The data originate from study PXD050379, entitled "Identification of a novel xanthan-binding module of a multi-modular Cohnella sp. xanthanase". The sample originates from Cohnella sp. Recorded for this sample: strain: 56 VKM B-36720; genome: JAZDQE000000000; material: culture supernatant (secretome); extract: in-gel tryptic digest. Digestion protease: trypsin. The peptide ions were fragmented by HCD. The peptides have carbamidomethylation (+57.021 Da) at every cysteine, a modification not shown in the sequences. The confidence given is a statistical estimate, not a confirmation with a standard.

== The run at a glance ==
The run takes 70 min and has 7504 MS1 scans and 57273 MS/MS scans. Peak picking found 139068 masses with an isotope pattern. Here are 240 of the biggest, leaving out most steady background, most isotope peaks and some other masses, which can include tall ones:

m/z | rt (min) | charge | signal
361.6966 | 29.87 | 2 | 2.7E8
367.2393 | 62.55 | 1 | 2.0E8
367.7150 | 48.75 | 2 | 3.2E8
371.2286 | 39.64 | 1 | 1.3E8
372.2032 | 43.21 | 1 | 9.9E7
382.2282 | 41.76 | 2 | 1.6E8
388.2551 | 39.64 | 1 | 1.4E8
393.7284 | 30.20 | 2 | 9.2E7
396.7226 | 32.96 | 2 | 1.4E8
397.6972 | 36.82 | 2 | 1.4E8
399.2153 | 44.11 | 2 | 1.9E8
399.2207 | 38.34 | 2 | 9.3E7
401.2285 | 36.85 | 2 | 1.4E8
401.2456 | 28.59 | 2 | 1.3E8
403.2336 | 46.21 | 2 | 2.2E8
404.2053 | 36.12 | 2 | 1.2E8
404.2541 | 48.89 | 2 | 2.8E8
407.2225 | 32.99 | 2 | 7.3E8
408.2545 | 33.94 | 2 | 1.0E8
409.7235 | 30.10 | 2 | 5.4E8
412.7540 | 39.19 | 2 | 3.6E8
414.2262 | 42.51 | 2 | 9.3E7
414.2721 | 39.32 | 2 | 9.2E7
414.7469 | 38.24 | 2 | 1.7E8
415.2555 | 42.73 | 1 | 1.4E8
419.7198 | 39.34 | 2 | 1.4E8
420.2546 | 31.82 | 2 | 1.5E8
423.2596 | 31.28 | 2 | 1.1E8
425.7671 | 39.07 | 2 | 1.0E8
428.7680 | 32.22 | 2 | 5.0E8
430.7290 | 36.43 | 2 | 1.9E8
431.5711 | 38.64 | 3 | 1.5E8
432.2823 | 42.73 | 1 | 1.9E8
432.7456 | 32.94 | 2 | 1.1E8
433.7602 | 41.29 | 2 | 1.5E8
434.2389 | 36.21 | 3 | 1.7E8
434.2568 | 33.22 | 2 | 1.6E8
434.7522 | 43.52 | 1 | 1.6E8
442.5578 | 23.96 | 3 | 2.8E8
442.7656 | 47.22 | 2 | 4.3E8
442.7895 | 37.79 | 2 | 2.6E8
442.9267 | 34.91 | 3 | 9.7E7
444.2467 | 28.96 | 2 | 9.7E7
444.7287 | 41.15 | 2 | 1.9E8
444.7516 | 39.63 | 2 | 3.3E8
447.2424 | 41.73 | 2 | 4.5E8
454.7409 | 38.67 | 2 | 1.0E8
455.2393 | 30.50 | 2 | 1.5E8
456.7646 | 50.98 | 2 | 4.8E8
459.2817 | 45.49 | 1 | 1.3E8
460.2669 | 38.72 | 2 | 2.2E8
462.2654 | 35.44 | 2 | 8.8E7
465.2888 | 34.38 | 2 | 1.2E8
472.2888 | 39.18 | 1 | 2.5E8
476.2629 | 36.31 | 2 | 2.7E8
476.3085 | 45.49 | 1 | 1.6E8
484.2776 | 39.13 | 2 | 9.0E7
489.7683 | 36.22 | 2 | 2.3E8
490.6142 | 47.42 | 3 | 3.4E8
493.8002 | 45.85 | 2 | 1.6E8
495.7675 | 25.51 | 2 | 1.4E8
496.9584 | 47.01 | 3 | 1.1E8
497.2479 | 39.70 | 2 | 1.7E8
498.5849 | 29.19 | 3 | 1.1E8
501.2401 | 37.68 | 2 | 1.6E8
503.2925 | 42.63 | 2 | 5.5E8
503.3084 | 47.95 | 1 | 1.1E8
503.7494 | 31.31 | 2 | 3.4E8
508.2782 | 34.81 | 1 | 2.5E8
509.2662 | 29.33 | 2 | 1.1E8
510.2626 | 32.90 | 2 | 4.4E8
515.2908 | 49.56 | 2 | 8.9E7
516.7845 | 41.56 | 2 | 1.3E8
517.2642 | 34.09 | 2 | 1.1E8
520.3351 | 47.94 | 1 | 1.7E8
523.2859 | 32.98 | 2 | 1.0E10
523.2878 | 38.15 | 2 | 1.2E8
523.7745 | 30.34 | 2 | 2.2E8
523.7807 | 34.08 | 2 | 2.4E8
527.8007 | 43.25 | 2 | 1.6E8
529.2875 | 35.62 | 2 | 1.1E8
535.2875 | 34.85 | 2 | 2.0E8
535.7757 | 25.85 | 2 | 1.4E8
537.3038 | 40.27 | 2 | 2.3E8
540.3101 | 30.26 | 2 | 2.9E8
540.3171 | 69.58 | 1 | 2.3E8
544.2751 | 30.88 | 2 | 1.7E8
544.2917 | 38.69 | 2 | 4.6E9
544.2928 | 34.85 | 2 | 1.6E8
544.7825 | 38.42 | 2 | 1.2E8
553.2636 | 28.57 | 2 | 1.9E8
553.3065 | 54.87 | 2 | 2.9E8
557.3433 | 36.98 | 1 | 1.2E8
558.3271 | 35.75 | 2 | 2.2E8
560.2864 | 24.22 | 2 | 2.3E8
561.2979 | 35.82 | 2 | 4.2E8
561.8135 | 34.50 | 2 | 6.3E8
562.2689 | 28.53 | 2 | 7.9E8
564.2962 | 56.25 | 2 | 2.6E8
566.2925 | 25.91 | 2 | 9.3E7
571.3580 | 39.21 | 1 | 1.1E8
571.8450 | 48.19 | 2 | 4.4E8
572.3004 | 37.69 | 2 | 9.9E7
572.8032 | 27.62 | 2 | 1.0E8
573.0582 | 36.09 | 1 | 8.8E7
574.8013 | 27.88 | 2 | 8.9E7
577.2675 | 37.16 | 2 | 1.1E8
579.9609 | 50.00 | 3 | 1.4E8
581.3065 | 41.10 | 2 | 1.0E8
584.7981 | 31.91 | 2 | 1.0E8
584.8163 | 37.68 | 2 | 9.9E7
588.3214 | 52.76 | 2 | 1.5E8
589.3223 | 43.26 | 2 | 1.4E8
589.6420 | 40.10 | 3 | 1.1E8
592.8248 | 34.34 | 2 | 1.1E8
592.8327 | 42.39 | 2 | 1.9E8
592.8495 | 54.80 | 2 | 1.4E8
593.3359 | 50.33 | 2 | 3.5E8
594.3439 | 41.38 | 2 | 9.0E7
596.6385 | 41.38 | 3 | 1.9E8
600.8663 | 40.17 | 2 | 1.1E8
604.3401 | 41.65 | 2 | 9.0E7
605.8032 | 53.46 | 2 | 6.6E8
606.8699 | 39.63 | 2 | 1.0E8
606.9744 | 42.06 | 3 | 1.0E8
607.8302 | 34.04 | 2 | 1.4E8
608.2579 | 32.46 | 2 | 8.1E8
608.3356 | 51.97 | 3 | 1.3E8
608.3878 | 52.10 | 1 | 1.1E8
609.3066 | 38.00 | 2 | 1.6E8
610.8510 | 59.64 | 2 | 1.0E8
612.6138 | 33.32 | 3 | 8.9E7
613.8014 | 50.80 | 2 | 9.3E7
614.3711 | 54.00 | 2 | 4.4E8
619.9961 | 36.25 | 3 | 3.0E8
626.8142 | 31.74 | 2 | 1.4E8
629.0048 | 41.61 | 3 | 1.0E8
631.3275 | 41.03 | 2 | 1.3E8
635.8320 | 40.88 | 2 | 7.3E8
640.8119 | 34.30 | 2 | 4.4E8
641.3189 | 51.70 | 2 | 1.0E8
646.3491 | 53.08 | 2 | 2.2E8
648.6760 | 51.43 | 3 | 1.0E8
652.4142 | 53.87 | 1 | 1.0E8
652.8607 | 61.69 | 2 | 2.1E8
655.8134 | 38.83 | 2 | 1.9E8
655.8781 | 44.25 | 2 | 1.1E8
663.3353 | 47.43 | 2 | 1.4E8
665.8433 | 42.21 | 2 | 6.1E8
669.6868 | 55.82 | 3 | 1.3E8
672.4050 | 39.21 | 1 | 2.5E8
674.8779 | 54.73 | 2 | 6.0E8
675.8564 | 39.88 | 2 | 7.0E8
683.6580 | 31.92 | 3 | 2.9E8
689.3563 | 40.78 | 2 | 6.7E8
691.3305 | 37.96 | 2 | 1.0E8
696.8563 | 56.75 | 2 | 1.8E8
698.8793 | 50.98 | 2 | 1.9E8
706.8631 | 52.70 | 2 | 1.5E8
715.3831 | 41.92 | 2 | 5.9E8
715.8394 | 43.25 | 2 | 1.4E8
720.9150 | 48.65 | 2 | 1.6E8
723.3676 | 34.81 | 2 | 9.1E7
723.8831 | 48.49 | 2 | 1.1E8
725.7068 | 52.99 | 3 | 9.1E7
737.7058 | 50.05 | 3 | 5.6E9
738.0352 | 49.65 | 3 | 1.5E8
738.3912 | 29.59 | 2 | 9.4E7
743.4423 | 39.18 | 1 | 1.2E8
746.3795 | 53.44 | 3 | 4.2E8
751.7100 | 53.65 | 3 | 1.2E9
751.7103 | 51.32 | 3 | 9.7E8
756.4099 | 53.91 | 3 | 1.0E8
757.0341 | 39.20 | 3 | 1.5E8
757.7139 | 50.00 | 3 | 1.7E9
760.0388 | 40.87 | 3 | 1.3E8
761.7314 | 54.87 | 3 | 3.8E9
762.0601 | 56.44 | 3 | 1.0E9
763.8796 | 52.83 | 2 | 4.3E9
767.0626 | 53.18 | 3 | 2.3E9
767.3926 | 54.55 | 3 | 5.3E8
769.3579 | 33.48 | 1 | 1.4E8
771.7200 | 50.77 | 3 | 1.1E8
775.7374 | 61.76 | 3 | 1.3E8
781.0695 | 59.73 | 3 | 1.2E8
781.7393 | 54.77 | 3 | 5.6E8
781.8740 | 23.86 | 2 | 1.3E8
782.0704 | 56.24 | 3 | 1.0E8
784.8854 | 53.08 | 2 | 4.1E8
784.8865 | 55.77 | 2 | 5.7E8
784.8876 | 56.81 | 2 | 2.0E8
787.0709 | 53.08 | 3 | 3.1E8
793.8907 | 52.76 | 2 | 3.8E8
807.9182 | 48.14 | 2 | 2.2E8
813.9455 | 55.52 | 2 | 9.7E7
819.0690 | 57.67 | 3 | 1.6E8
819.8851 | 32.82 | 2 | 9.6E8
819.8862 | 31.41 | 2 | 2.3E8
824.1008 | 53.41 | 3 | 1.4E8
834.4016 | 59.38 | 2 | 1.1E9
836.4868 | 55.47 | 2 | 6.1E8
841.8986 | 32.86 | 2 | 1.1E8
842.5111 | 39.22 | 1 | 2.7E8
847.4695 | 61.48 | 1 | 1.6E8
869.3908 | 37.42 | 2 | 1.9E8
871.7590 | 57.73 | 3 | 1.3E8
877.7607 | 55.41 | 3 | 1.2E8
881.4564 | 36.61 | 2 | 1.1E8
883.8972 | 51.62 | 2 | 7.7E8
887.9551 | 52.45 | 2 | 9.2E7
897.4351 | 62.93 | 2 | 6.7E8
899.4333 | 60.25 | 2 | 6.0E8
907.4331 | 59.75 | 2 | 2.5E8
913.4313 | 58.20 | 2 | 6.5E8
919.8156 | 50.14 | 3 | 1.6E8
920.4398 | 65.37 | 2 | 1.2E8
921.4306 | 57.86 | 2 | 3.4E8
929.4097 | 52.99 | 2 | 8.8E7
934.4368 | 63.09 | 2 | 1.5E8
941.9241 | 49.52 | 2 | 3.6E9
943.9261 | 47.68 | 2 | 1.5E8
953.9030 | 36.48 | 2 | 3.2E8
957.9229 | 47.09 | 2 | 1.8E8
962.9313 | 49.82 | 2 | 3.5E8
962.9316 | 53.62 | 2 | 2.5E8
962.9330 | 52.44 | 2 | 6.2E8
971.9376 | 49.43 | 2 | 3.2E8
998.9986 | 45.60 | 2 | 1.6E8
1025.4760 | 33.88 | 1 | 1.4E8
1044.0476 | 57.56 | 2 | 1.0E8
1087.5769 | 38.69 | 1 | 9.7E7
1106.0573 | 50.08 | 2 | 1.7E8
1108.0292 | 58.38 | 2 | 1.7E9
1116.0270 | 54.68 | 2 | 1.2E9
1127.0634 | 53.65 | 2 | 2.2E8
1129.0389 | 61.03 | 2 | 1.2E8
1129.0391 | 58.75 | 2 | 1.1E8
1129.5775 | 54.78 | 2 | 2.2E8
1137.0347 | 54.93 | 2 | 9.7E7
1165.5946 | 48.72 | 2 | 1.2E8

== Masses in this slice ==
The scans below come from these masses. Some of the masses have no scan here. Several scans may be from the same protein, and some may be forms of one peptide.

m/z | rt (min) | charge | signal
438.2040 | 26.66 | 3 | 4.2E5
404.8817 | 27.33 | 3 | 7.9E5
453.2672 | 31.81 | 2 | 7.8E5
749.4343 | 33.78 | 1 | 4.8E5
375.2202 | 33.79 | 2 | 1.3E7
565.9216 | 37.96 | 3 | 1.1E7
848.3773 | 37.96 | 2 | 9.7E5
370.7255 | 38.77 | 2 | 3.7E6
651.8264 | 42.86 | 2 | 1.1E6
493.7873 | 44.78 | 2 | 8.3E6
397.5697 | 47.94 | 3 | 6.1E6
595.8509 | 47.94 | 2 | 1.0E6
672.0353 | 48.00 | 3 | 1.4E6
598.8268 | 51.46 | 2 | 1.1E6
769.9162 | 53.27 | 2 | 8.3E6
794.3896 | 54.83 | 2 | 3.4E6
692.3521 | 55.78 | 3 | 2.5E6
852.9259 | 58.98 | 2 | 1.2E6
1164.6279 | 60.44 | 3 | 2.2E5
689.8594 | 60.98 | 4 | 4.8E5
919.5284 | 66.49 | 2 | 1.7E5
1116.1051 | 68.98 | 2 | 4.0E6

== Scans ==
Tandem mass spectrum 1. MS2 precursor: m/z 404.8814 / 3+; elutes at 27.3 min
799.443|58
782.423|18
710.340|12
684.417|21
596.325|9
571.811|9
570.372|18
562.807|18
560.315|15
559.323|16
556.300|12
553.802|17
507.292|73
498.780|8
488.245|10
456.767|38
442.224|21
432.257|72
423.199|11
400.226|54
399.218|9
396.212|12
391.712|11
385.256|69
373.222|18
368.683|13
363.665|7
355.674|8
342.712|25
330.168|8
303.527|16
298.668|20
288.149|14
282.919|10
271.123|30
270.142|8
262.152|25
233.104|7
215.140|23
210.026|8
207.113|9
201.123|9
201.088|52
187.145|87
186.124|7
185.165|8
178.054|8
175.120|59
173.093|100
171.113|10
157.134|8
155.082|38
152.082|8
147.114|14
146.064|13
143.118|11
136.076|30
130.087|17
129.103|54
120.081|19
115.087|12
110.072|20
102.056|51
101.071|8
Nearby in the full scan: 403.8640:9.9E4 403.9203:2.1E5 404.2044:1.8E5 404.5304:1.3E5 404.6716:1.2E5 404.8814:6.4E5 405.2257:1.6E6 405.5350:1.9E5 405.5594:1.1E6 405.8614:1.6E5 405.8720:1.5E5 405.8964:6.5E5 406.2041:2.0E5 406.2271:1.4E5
Annotated peaks: {"y1 +R": 175.120, "y2 +S": 262.152, "y4 +GL": 432.257, "y6 +GA": 560.315, "b2 +MR": 288.149, "b4 +PG": 442.224, "b5(2+) +P": 270.142, "b7 +NG": 710.340, "b7(2+)": 355.674, "b2-NH3": 271.123}
Best hit: MRPGPNGAGLSR
Posterior probability: 99%
Runners-up: -

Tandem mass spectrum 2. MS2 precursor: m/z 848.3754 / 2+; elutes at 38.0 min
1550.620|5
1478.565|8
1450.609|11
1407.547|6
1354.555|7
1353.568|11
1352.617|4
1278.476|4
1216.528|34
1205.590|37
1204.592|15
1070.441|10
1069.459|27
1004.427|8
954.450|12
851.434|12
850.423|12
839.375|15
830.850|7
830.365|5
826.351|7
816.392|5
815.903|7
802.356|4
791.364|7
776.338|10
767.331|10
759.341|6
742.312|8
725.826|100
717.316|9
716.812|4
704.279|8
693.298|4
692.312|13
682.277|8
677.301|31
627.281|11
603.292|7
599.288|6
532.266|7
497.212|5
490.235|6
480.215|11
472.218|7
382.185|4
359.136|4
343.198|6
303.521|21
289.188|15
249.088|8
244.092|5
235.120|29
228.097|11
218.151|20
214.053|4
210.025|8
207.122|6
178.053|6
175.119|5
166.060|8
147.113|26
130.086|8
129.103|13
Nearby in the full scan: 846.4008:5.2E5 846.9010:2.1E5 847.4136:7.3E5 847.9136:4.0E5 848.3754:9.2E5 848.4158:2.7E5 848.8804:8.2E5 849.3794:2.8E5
Annotated peaks: {"y1 +K": 147.113, "y2 +A": 218.151, "y3 +A": 289.188, "y5 +NE": 532.266, "y6 +C": 692.312, "y7 +V": 791.364, "y8 +Y": 954.450, "y9 +D": 1069.459, "y10 +F": 1216.528, "y11 +H": 1353.568, "y11(2+)": 677.301, "y12(2+) +P": 725.826, "y13(2+) +T": 776.338, "b5": 480.215, "b6 +F": 627.281, "b7 +D": 742.312, "b12": 1407.547, "b12(2+)": 704.279, "y1-H2O": 129.103, "y1-NH3": 130.086, "y12-H2O(2+)": 716.812, "y12-NH3(2+)": 717.316, "y13-H2O(2+)": 767.331, "b3-H2O": 228.097, "a6": 599.288, "parent-H2O(2+)": 839.375, "internal PH-CO": 207.122, "internal PH": 235.120, "internal NE": 244.092, "internal PHF": 382.185, "internal PHFD": 497.212, "internal PHFDYV": 759.341}
Best hit: GSTPHFDYVCNEAAK
Posterior probability: 99%
Runners-up: -

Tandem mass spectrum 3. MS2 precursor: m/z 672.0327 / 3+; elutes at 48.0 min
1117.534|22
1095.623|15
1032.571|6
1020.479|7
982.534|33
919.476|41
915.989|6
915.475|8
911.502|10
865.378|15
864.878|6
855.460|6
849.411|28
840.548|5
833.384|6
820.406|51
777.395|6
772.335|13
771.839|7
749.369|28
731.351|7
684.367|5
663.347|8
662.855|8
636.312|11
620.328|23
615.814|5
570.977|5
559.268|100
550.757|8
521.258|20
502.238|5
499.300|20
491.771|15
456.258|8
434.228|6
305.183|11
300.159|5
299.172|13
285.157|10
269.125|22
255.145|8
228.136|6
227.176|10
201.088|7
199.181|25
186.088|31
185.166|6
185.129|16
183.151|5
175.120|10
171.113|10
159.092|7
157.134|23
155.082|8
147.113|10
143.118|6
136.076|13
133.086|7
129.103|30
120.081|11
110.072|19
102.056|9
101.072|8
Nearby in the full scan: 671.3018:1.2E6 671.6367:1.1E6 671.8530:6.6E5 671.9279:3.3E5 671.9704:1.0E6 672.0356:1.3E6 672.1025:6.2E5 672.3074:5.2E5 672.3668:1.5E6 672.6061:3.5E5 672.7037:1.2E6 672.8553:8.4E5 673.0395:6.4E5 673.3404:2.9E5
Annotated peaks: {"y1 +K": 147.113, "y3 +SA": 305.183, "y9": 919.476, "y10 +L": 1032.571, "b9": 982.534, "b9(2+)": 491.771, "b10 +L": 1095.623, "b16(2+)": 855.460, "y1-H2O": 129.103, "immonium Q": 101.072, "immonium E": 102.056}
Best hit: SQKPLPTETLARAMANSAK
Posterior probability: 25%
Runners-up: -

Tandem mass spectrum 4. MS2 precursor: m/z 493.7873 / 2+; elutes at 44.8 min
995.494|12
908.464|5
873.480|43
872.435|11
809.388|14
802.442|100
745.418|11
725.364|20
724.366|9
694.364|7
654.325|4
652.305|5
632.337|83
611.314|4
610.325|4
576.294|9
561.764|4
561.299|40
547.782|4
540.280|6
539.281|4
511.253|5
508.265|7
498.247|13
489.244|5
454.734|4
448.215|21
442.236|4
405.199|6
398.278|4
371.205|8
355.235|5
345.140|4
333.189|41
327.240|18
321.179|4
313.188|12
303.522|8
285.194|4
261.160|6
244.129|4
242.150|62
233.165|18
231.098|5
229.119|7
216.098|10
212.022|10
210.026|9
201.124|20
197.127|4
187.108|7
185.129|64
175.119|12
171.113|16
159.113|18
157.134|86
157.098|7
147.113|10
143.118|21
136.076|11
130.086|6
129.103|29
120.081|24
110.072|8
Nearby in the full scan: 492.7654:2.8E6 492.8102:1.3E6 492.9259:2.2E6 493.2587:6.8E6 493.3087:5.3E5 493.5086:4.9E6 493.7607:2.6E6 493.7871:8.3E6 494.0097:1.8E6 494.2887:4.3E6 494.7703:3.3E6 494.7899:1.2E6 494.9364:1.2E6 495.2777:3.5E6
Annotated peaks: {"y1 +K": 147.113, "y2 +W": 333.189, "y4 +VE": 561.299, "y5 +A": 632.337, "y6 +I": 745.418, "b2 +(ac)-AK": 242.150, "b3 +I": 355.235, "y1-H2O": 129.103, "y1-NH3": 130.086, "a3": 327.240}
Best hit: (ac)-AKIAVEWK
Posterior probability: 65%
Runners-up: AK(ac)IAVEWK (5%)
The site of the modification is ambiguous.

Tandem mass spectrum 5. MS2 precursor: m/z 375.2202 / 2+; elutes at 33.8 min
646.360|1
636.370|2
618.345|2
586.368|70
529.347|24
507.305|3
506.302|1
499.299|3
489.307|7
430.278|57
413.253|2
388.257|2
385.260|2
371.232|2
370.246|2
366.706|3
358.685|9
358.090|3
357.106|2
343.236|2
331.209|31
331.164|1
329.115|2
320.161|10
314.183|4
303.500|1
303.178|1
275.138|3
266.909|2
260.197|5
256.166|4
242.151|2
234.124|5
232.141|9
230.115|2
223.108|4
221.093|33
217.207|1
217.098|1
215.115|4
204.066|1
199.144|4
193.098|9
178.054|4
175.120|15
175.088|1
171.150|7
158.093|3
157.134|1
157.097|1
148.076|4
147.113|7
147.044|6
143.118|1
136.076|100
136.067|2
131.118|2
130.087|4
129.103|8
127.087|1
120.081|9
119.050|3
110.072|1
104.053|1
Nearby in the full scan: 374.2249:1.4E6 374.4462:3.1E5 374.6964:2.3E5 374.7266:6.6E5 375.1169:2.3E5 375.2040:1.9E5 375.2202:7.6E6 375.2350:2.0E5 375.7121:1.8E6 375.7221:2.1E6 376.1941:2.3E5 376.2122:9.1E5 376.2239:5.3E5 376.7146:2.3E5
Annotated peaks: {"y1 +R": 175.120, "y2 +G": 232.141, "y3 +V": 331.209, "y4 +V": 430.278, "y5 +V": 529.347, "y6 +G": 586.368, "b2 +YG": 221.093, "b3 +V": 320.161, "y1-NH3": 158.093, "y2-NH3": 215.115, "y3-NH3": 314.183, "y4-NH3": 413.253, "a2": 193.098, "parent-NH3(2+)": 366.706, "internal GV-CO": 129.103, "internal GV": 157.097, "internal VV-CO": 171.150, "internal VV": 199.144, "internal GVV": 256.166, "immonium Y": 136.076}
Best hit: YGVVVGR
Posterior probability: 99%
Runners-up: -

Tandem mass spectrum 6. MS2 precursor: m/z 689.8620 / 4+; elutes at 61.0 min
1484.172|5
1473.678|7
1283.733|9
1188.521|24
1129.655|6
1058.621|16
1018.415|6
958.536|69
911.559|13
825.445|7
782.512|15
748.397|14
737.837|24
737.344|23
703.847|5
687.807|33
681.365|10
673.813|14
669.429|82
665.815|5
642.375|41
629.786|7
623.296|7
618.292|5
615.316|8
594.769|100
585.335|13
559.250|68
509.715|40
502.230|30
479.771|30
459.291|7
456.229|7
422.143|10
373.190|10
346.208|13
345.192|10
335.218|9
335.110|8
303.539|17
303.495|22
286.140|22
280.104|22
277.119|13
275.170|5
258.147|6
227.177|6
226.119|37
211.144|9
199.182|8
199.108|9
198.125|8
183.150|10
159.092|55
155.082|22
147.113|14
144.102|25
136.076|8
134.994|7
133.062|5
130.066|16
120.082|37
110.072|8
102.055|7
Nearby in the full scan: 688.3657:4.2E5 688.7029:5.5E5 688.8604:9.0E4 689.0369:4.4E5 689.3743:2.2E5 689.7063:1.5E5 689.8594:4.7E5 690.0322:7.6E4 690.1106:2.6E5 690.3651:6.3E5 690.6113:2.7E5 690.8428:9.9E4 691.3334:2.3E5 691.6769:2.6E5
Annotated peaks: {"y1 +K": 147.113, "y2 +Q": 275.170, "y3 +A": 346.208, "y4 +I": 459.291, "y6 +PL": 669.429, "y6(2+)": 335.218, "y7 +I": 782.512, "y8 +E": 911.559, "y9 +F": 1058.621, "y10 +A": 1129.655, "y12 +PG": 1283.733, "y12(2+)": 642.375, "b9": 1018.415, "b9(2+)": 509.715, "b10(2+) +V": 559.250, "b11 +A": 1188.521, "b11(2+)": 594.769, "b12(2+) +W": 687.807, "b13 +V": 1473.678, "b13(2+)": 737.344, "y2-NH3": 258.147, "y11-NH3(2+)": 585.335, "internal PG": 155.082, "internal IP-CO": 183.150, "internal LI-CO": 199.182, "internal IP": 211.144, "internal PGA": 226.119, "internal LI": 227.177, "internal FE": 277.119, "internal PGAFE": 502.230, "internal PGAFEI": 615.316, "immonium E": 102.055, "immonium H": 110.072, "immonium F": 120.082, "immonium W": 159.092}
Best hit: HGAED(me)HEVEVAWVPGAFEIPLIAQK
Posterior probability: 30%
Runners-up: HGAE(me)DHEVEVAWVPGAFEIPLIAQK (20%); HGAEDHE(me)VEVAWVPGAFEIPLIAQK (20%); HGAEDHEVE(me)VAWVPGAFEIPLIAQK (20%)
The site of the modification is ambiguous.

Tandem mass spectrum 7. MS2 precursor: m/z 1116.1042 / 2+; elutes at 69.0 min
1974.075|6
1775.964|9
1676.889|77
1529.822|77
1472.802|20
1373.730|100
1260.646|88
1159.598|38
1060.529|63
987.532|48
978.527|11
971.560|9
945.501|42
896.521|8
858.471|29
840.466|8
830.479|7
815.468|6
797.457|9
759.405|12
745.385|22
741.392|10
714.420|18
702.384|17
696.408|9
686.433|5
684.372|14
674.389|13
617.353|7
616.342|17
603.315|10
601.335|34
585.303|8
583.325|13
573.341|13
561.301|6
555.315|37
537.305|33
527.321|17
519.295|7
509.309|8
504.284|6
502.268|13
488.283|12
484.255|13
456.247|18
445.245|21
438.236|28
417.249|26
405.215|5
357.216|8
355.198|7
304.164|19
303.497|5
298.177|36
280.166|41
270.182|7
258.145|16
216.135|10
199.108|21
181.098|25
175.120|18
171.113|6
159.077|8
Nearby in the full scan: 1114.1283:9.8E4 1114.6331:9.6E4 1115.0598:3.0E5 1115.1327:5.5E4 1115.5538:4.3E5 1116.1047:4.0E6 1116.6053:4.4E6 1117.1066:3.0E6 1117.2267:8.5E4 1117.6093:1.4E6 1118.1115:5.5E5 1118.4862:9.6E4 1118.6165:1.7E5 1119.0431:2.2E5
Annotated peaks: {"y1 +R": 175.120, "y2 +E": 304.164, "y3 +I": 417.249, "y4 +A": 488.283, "y5 +Q": 616.342, "y6 +E": 745.385, "y8 +SI": 945.501, "y9 +D": 1060.529, "y10 +V": 1159.598, "y11 +T": 1260.646, "y13 +VL": 1472.802, "y14 +G": 1529.822, "y15 +F": 1676.889, "y16 +V": 1775.964, "y18 +PT": 1974.075, "y18(2+)": 987.532, "b2 +TG": 159.077, "b3 +V": 258.145, "b4 +P": 355.198, "b5 +T": 456.247, "b6 +V": 555.315, "b7 +F": 702.384, "b8 +G": 759.405, "b9 +V": 858.471, "b10 +L": 971.560, "b14": 1373.730, "y18-H2O(2+)": 978.527, "b5-H2O": 438.236, "b6-H2O": 537.305, "b7-H2O": 684.372, "b8-H2O": 741.392, "b9-H2O": 840.466, "a6": 527.321, "a7": 674.389, "a9": 830.479, "internal PT-CO": 171.113, "internal PT-H2O": 181.098, "internal PT": 199.108, "internal GVL": 270.182, "internal VPT-H2O": 280.166, "internal VPT": 298.177, "internal TVFG": 405.215, "internal PTVF": 445.245, "internal PTVFG": 502.268, "internal PTVFGV": 601.335}
Best hit: TGVPTVFGVLTVDSIEQAIER
Posterior probability: 99%
Runners-up: -

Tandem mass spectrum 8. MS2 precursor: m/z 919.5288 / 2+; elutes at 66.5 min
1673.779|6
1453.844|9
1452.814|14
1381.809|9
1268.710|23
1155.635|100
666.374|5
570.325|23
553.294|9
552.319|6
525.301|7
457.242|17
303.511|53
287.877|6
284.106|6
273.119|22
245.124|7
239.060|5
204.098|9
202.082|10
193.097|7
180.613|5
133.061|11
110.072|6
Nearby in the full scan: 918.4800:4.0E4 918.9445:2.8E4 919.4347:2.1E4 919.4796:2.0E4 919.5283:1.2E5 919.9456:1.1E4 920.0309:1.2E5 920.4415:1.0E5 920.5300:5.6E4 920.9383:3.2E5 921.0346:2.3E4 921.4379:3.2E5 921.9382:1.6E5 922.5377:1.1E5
Annotated peaks: {"y11": 1155.635, "y12 +L": 1268.710, "y13 +L": 1381.809, "y14 +A": 1452.814, "b2 +NS": 202.082, "b3 +A": 273.119, "b5 +IA": 457.242, "b6 +L": 570.325, "b6-H2O": 552.319, "b6-NH3": 553.294, "b7-NH3": 666.374, "a3": 245.124}
Best hit: NSAIALLPAAILAESEVR
Posterior probability: 90%
Runners-up: -

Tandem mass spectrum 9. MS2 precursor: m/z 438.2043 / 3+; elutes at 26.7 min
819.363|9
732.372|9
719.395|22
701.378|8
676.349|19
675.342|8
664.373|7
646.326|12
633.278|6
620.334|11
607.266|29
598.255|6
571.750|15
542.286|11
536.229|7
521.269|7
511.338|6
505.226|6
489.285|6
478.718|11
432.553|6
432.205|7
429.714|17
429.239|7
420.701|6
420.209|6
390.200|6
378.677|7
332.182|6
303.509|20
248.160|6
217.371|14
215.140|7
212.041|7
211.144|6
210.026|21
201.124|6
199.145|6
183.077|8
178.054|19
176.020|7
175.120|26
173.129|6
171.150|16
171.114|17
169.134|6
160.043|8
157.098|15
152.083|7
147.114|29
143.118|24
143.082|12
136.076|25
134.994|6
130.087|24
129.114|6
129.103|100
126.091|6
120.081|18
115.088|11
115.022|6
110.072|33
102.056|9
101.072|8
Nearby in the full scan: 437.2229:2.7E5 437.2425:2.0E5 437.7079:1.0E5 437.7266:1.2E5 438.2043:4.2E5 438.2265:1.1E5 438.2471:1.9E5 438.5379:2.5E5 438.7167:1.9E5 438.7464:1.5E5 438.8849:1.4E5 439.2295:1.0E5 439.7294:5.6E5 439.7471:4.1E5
Annotated peaks: {"y1 +K": 147.114, "y3 +NE": 390.200, "y4 +D": 505.226, "y5 +Q": 633.278, "y6 +W": 819.363, "y7(2+) +H": 478.718, "y8(2+) +D": 536.229, "y9(2+) +A": 571.750, "y10(2+) +A": 607.266, "b2 +VA": 171.114, "y1-H2O": 129.103, "y1-NH3": 130.087, "y10-H2O(2+)": 598.255, "a2": 143.118, "parent-H2O(3+)": 432.205, "immonium Q": 101.072, "immonium E": 102.056, "immonium H": 110.072}
Best hit: VAADHWQDNEK
Posterior probability: 99%
Runners-up: -

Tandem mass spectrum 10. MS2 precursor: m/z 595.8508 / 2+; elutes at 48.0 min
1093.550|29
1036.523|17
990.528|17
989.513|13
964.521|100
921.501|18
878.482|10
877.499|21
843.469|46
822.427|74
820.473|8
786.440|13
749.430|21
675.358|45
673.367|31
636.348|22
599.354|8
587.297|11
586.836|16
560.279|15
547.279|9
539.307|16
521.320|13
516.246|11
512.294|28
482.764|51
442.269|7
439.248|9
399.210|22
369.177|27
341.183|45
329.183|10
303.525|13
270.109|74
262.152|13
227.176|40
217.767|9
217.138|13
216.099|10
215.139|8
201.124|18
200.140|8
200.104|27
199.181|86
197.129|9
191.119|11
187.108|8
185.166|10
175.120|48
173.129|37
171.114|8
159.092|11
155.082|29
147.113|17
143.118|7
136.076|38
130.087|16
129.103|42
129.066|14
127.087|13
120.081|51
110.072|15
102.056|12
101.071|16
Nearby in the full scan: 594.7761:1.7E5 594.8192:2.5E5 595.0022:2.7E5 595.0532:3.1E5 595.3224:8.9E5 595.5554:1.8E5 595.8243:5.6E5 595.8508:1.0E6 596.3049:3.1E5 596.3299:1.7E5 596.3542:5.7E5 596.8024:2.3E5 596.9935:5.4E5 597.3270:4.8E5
Annotated peaks: {"y1 +R": 175.120, "y4 +AFK": 521.320, "y5 +D": 636.348, "y6 +L": 749.430, "y7 +A": 820.473, "y8 +G": 877.499, "y8(2+)": 439.248, "y9 +S": 964.521, "y9(2+)": 482.764, "y10(2+) +L": 539.307, "b2 +LL": 227.176, "b5 +SGA": 442.269, "a2": 199.181, "parent-H2O(2+)": 586.836, "internal SGA": 216.099, "internal LSGA": 329.183, "immonium F": 120.081}
Best hit: LLSGALDAFKR
Posterior probability: 99%
Runners-up: -

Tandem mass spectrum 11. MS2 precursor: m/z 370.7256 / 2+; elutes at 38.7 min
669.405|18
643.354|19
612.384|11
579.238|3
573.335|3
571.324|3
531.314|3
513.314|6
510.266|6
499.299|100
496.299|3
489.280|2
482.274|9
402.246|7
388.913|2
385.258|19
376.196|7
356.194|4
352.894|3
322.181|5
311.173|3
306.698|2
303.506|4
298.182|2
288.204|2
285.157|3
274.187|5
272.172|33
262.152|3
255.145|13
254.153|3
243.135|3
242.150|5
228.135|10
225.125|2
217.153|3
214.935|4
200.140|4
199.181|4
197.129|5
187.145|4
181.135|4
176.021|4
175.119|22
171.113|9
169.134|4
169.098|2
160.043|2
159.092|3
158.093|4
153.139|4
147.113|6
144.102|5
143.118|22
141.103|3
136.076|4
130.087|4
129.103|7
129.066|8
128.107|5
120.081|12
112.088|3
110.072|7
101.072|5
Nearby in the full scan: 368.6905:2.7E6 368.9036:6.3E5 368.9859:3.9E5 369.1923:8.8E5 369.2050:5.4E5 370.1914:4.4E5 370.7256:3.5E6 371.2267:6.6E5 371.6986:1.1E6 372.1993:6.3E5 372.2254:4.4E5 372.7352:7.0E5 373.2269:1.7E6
Annotated peaks: {"y1 +R": 175.119, "y2 +L": 288.204, "y3 +P": 385.258, "y4 +Q": 513.314, "b2 +LG": 171.113, "b3 +G": 228.135, "b4 +Q": 356.194, "y1-NH3": 158.093, "a2": 143.118, "a3": 200.140, "immonium Q": 101.072, "immonium R-NH3": 112.088}
Best hit: LGGQPLR
Posterior probability: 95%
Runners-up: -

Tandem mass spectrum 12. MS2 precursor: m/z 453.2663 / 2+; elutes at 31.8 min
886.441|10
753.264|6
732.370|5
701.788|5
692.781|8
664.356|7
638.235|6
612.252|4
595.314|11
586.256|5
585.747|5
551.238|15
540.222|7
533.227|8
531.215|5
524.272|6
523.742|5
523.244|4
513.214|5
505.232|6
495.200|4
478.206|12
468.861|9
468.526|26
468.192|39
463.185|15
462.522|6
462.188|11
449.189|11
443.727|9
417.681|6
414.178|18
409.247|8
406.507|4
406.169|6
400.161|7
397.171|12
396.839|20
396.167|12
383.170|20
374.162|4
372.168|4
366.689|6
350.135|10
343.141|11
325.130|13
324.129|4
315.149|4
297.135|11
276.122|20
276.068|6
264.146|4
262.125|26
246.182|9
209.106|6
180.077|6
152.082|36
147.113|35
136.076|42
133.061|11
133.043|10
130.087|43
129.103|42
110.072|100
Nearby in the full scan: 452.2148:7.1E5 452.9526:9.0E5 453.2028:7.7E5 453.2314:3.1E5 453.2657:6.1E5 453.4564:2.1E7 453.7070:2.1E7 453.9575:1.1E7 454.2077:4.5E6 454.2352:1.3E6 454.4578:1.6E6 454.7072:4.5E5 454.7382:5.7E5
Annotated peaks: none made
Best hit: no reliable match

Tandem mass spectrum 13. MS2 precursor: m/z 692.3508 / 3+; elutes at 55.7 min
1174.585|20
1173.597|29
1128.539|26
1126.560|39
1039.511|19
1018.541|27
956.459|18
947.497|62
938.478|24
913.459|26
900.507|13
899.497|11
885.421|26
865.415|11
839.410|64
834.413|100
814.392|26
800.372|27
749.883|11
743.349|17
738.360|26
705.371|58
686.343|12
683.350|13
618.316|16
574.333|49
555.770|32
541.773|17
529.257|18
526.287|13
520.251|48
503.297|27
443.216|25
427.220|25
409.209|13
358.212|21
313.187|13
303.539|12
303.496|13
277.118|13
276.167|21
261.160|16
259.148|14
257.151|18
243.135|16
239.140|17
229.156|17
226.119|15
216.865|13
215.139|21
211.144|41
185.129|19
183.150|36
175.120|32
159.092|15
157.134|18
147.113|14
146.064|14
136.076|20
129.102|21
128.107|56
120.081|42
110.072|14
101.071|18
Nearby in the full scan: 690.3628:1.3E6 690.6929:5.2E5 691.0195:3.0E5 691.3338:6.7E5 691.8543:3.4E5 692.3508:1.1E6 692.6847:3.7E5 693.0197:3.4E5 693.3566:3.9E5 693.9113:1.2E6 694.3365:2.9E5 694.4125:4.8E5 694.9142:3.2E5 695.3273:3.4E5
Annotated peaks: {"y1 +R": 175.120, "y2 +T": 276.167, "y4 +NL": 503.297, "y5 +A": 574.333, "y6 +M": 705.371, "y7 +E": 834.413, "y8 +I": 947.497, "y9 +A": 1018.541, "b7": 743.349, "b8 +A": 814.392, "b9 +A": 885.421, "b9(2+)": 443.216, "b10 +A": 956.459, "b11(2+) +T": 529.257, "b12 +A": 1128.539, "y11-NH3": 1173.597, "b11-H2O": 1039.511, "b11-H2O(2+)": 520.251, "b12-H2O(2+)": 555.770, "a2": 101.071, "parent-H2O(3+)": 686.343, "internal AI-CO": 157.134, "internal AI": 185.129, "internal LT": 215.139, "internal IE": 243.135, "immonium W": 159.092}
Best hit: AGNKGWEAAATAIEMANLTR
Posterior probability: 99%
Runners-up: -

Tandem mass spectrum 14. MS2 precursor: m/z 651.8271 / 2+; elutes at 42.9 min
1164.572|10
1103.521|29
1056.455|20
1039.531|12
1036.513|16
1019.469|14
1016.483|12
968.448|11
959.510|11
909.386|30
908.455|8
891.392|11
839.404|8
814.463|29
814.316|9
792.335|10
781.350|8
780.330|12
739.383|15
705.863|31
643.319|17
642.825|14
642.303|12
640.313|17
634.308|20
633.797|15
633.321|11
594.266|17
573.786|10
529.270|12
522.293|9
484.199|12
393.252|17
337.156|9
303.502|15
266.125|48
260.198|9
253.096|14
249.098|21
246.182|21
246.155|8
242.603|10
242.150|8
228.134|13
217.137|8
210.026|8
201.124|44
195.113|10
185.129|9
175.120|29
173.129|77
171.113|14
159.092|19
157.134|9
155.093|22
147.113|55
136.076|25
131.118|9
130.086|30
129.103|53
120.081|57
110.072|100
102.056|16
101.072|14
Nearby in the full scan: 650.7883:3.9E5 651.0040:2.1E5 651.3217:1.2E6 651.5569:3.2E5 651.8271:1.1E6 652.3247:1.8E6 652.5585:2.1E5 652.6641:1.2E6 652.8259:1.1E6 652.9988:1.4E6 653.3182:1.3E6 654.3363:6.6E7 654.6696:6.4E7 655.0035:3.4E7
Annotated peaks: {"y1 +K": 147.113, "y2 +V": 246.182, "y3 +F": 393.252, "y4 +E": 522.293, "y7 +EAW": 908.455, "y1-H2O": 129.103, "y1-NH3": 130.086, "parent-H2O(2+)": 642.825, "parent-NH3(2+)": 643.319, "immonium E": 102.056, "immonium H": 110.072, "immonium F": 120.081, "immonium W": 159.092}
Best hit: HKEEAWEFVK
Posterior probability: 75%
Runners-up: -

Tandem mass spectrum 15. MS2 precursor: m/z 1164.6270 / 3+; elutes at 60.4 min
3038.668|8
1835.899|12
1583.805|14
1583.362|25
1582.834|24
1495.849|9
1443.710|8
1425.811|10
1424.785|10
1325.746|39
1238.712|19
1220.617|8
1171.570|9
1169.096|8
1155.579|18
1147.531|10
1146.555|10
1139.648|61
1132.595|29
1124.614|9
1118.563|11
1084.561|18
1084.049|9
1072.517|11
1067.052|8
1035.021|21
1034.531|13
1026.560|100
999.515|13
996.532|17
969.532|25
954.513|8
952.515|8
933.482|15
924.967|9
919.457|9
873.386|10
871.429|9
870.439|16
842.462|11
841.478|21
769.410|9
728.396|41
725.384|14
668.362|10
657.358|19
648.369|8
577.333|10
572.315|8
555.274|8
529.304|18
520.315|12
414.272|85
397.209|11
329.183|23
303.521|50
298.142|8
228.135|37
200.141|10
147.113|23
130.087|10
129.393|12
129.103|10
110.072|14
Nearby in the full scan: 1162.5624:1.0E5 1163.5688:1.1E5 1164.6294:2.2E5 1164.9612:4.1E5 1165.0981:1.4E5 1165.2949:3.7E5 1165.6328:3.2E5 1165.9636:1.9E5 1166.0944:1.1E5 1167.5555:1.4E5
Annotated peaks: none made
Best hit: not identified

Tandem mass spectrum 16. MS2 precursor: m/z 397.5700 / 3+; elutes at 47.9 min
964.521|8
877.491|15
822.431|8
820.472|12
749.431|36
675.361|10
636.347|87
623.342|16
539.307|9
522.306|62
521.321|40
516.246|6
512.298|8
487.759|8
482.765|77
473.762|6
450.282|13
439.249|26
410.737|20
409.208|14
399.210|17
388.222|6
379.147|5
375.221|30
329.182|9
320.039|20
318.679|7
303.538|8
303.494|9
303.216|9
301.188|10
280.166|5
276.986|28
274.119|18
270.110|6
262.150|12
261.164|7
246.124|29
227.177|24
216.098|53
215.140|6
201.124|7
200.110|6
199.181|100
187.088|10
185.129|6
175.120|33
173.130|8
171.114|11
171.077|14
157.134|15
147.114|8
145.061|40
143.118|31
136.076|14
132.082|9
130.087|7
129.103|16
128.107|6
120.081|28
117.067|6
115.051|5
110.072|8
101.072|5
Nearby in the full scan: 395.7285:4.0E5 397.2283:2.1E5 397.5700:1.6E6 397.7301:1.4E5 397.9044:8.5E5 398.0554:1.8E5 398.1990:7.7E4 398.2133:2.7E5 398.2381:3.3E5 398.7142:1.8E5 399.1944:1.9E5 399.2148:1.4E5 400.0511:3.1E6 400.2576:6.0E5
Same neutral mass as scan 10, in a different charge state and at about the same time. The peaks in common include scan 10's y5, y6, y7, y8, y8(2+), y9, y9(2+) and y10(2+).
Annotated peaks: {"y1 +R": 175.120, "y2 +K": 303.216, "y3 +F": 450.282, "y4 +A": 521.321, "y4(2+)": 261.164, "y5 +D": 636.347, "y5(2+)": 318.679, "y6 +L": 749.431, "y6(2+)": 375.221, "y7 +A": 820.472, "y7(2+)": 410.737, "y8 +G": 877.491, "y8(2+)": 439.249, "y9 +S": 964.521, "y9(2+)": 482.765, "y10(2+) +L": 539.307, "b2 +LL": 227.177, "y9-H2O(2+)": 473.762, "a2": 199.181, "internal SG-CO": 117.067, "internal SG": 145.061, "internal AL-CO": 157.134, "internal LS-CO": 173.130, "internal AL": 185.129, "internal LS": 201.124, "internal SGA": 216.098, "internal LSGA": 329.182, "immonium F": 120.081}
Best hit: LLSGALDAFKR
Posterior probability: 99%
Runners-up: -

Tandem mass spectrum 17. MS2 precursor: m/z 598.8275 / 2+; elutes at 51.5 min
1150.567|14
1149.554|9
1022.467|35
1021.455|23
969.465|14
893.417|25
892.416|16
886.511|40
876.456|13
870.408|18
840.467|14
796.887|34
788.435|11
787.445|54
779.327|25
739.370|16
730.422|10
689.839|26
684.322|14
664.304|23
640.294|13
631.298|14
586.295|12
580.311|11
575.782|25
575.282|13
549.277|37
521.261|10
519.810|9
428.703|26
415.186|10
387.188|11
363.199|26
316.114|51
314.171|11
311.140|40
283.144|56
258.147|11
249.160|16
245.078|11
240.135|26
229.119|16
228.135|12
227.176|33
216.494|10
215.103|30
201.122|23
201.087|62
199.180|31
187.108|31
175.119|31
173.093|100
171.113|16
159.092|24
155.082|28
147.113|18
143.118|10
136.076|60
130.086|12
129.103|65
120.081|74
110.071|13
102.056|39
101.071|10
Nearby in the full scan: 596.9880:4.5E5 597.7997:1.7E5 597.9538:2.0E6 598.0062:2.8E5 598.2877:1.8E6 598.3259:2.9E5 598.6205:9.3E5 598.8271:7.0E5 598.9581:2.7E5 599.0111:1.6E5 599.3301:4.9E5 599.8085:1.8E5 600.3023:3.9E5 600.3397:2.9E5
Annotated peaks: none made
Best hit: no peptide assigned

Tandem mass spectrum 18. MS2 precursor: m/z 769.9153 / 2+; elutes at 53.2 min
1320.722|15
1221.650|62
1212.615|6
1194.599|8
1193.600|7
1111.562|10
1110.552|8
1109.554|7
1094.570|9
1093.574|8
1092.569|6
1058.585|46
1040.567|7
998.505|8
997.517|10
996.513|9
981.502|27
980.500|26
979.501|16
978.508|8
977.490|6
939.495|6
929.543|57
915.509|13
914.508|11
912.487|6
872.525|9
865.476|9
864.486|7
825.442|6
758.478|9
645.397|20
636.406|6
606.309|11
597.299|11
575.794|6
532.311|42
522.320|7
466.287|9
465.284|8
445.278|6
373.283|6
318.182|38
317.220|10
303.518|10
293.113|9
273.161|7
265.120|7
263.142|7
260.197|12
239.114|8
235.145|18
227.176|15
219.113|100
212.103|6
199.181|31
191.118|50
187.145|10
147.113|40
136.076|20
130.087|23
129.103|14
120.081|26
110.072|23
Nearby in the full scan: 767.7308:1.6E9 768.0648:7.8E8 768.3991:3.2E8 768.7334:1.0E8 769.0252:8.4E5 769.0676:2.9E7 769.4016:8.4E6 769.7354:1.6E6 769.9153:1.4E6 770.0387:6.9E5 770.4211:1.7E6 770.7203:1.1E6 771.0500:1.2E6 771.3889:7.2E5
Annotated peaks: {"y1 +K": 147.113, "y2 +L": 260.197, "y3 +G": 317.220, "y4 +Q": 445.278, "y5 +S": 532.311, "y6 +I": 645.397, "y7 +L": 758.478, "y8 +N": 872.525, "y9 +G": 929.543, "y10 +E": 1058.585, "y11 +Y": 1221.650, "y12 +V": 1320.722, "b2 +AF": 219.113, "b3 +V": 318.182, "y1-H2O": 129.103, "y1-NH3": 130.087, "y10-H2O": 1040.567, "a2": 191.118, "internal LI-CO": 199.181, "internal LI": 227.176, "internal YE-CO": 265.120, "internal YE": 293.113, "immonium F": 120.081, "immonium Y": 136.076}
Best hit: AFVYEGNLISQGLK
Posterior probability: 99%
Runners-up: -

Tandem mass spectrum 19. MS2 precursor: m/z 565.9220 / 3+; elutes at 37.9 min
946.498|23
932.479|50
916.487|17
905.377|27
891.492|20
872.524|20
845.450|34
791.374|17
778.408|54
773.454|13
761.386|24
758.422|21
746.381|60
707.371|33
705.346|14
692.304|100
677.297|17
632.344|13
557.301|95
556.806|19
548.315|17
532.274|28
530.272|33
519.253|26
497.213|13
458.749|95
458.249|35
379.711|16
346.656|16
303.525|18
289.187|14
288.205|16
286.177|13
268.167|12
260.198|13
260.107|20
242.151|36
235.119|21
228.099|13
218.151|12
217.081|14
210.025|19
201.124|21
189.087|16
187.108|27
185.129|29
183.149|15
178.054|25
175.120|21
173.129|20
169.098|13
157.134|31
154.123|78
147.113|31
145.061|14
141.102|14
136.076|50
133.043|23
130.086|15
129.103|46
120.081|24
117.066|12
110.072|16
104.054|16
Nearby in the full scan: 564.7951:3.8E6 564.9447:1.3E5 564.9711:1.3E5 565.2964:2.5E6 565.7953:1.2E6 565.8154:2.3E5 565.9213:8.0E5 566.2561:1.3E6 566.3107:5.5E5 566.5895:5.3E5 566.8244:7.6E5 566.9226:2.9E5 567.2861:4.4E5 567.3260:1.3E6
Same neutral mass as scan 2, at another charge and at about the same time. Recurring here: scan 2's y1, y2, y3, y5, y6, y7 and y11(2+).
Annotated peaks: {"y1 +K": 147.113, "y2 +A": 218.151, "y3 +A": 289.187, "y5 +NE": 532.274, "y6 +C": 692.304, "y6(2+)": 346.656, "y7 +V": 791.374, "y11(2+)": 677.297, "b2 +GS": 145.061, "b8": 905.377, "y1-H2O": 129.103, "y1-NH3": 130.086, "y2-NH3": 201.124, "b3-H2O": 228.099, "a2": 117.066, "internal PHFD": 497.213, "immonium H": 110.072, "immonium F": 120.081, "immonium C(cam)": 133.043, "immonium Y": 136.076}
Best hit: GSTPHFDYVCNEAAK
Posterior probability: 99%
Runners-up: -

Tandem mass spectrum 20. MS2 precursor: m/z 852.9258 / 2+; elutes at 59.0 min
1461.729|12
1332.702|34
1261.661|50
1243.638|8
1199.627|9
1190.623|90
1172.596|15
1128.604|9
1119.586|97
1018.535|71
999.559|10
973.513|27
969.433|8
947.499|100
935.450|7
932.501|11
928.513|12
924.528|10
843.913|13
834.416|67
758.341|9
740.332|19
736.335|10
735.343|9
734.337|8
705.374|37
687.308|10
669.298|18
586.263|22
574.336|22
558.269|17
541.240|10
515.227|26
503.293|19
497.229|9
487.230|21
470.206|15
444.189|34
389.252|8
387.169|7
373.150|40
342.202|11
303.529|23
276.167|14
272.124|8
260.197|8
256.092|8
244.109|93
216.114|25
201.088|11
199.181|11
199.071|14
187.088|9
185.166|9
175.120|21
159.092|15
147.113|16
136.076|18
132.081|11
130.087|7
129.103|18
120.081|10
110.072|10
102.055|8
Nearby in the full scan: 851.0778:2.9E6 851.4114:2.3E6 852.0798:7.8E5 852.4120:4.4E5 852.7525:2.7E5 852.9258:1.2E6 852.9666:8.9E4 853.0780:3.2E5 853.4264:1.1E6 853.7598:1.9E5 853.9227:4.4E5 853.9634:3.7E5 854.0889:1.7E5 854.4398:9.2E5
Against scan 13, this peptide measures about 370.19 Da lighter. Recurring here: scan 13's y1, y2, y4, y5, y6, y7, y8 and y9. Shifted by that mass: scan 13's b7 to 373.150 (b3 here), b8 to 444.189 (b4 here), b9 to 515.227 (b5 here), b10 to 586.263 (b6 here), b12 to 758.341 (b8 here).
Annotated peaks: {"y1 +R": 175.120, "y2 +T": 276.167, "y3 +L": 389.252, "y4 +N": 503.293, "y5 +A": 574.336, "y6 +M": 705.374, "y7 +E": 834.416, "y8 +I": 947.499, "y9 +A": 1018.535, "y10 +T": 1119.586, "y11 +A": 1190.623, "y12 +A": 1261.661, "y13 +A": 1332.702, "y14 +E": 1461.729, "b2 +GW": 244.109, "b3 +E": 373.150, "b4 +A": 444.189, "b5 +A": 515.227, "b6 +A": 586.263, "b7 +T": 687.308, "b8 +A": 758.341, "y12-H2O": 1243.638, "b7-H2O": 669.298, "b8-H2O": 740.332, "a2": 216.114, "a5": 487.230, "a6": 558.269, "parent-H2O(2+)": 843.913, "internal EA": 201.088, "internal EAA": 272.124, "internal WEA": 387.169, "immonium E": 102.055, "immonium W": 159.092}
Best hit: GWEAAATAIEMANLTR
Posterior probability: 99%
Runners-up: -

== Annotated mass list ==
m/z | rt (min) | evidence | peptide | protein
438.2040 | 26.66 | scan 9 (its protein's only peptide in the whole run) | VAADHWQDNEK | SepM family pheromone-processing serine protease (A0ABT6TPQ7) (rests on one peptide)
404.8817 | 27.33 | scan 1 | MRPGPNGAGLSR | Aldo/keto reductase (A0ABT6TTW1)
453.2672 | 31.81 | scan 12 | unlabelled | -
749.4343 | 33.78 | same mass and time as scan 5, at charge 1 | YGVVVGR | ribE
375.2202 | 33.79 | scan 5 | YGVVVGR | ribE
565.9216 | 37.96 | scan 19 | GSTPHFDYVCNEAAK | ribE
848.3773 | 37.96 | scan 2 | GSTPHFDYVCNEAAK | ribE
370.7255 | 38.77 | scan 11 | LGGQPLR | Cellobiose phosphorylase (A0ABT6TJZ9)
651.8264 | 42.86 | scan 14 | HKEEAWEFVK (uncertain) | Carbohydrate ABC transporter substrate-binding protein (CUT1 family) (A0A3D9KTA2), if the peptide is right
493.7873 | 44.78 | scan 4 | (ac)-AKIAVEWK (uncertain) | Cellobiose phosphorylase (A0ABT6TJZ9), if the peptide is right
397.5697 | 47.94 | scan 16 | LLSGALDAFKR | ribE
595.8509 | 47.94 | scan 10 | LLSGALDAFKR | ribE
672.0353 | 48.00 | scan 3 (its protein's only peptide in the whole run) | SQKPLPTETLARAMANSAK (only a guess) | Semialdehyde dehydrogenase (A0ABT6TDA6), if the peptide is right (rests on one peptide)
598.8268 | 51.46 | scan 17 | unlabelled | -
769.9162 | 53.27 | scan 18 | AFVYEGNLISQGLK | ribE
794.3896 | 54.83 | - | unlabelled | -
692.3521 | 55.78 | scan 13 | AGNKGWEAAATAIEMANLTR | ribE
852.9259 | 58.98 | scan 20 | GWEAAATAIEMANLTR | ribE
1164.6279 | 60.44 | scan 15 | unlabelled | -
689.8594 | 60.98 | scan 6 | HGAED(me)HEVEVAWVPGAFEIPLIAQK (site uncertain) | ribE
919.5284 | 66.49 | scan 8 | NSAIALLPAAILAESEVR | murA
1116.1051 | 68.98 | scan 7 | TGVPTVFGVLTVDSIEQAIER | ribE

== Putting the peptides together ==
- Scans 2, 5, 6, 7, 10, 13, 16, 18, 19 and 20: 8 peptides of 6,7-dimethyl-8-ribityllumazine synthase (ribE, A0ABT6THV8, Cohnella hashimotonis). These scans cover residues 2-22, 31-66, 85-99, 108-128 and 133-152 of its 156 residues.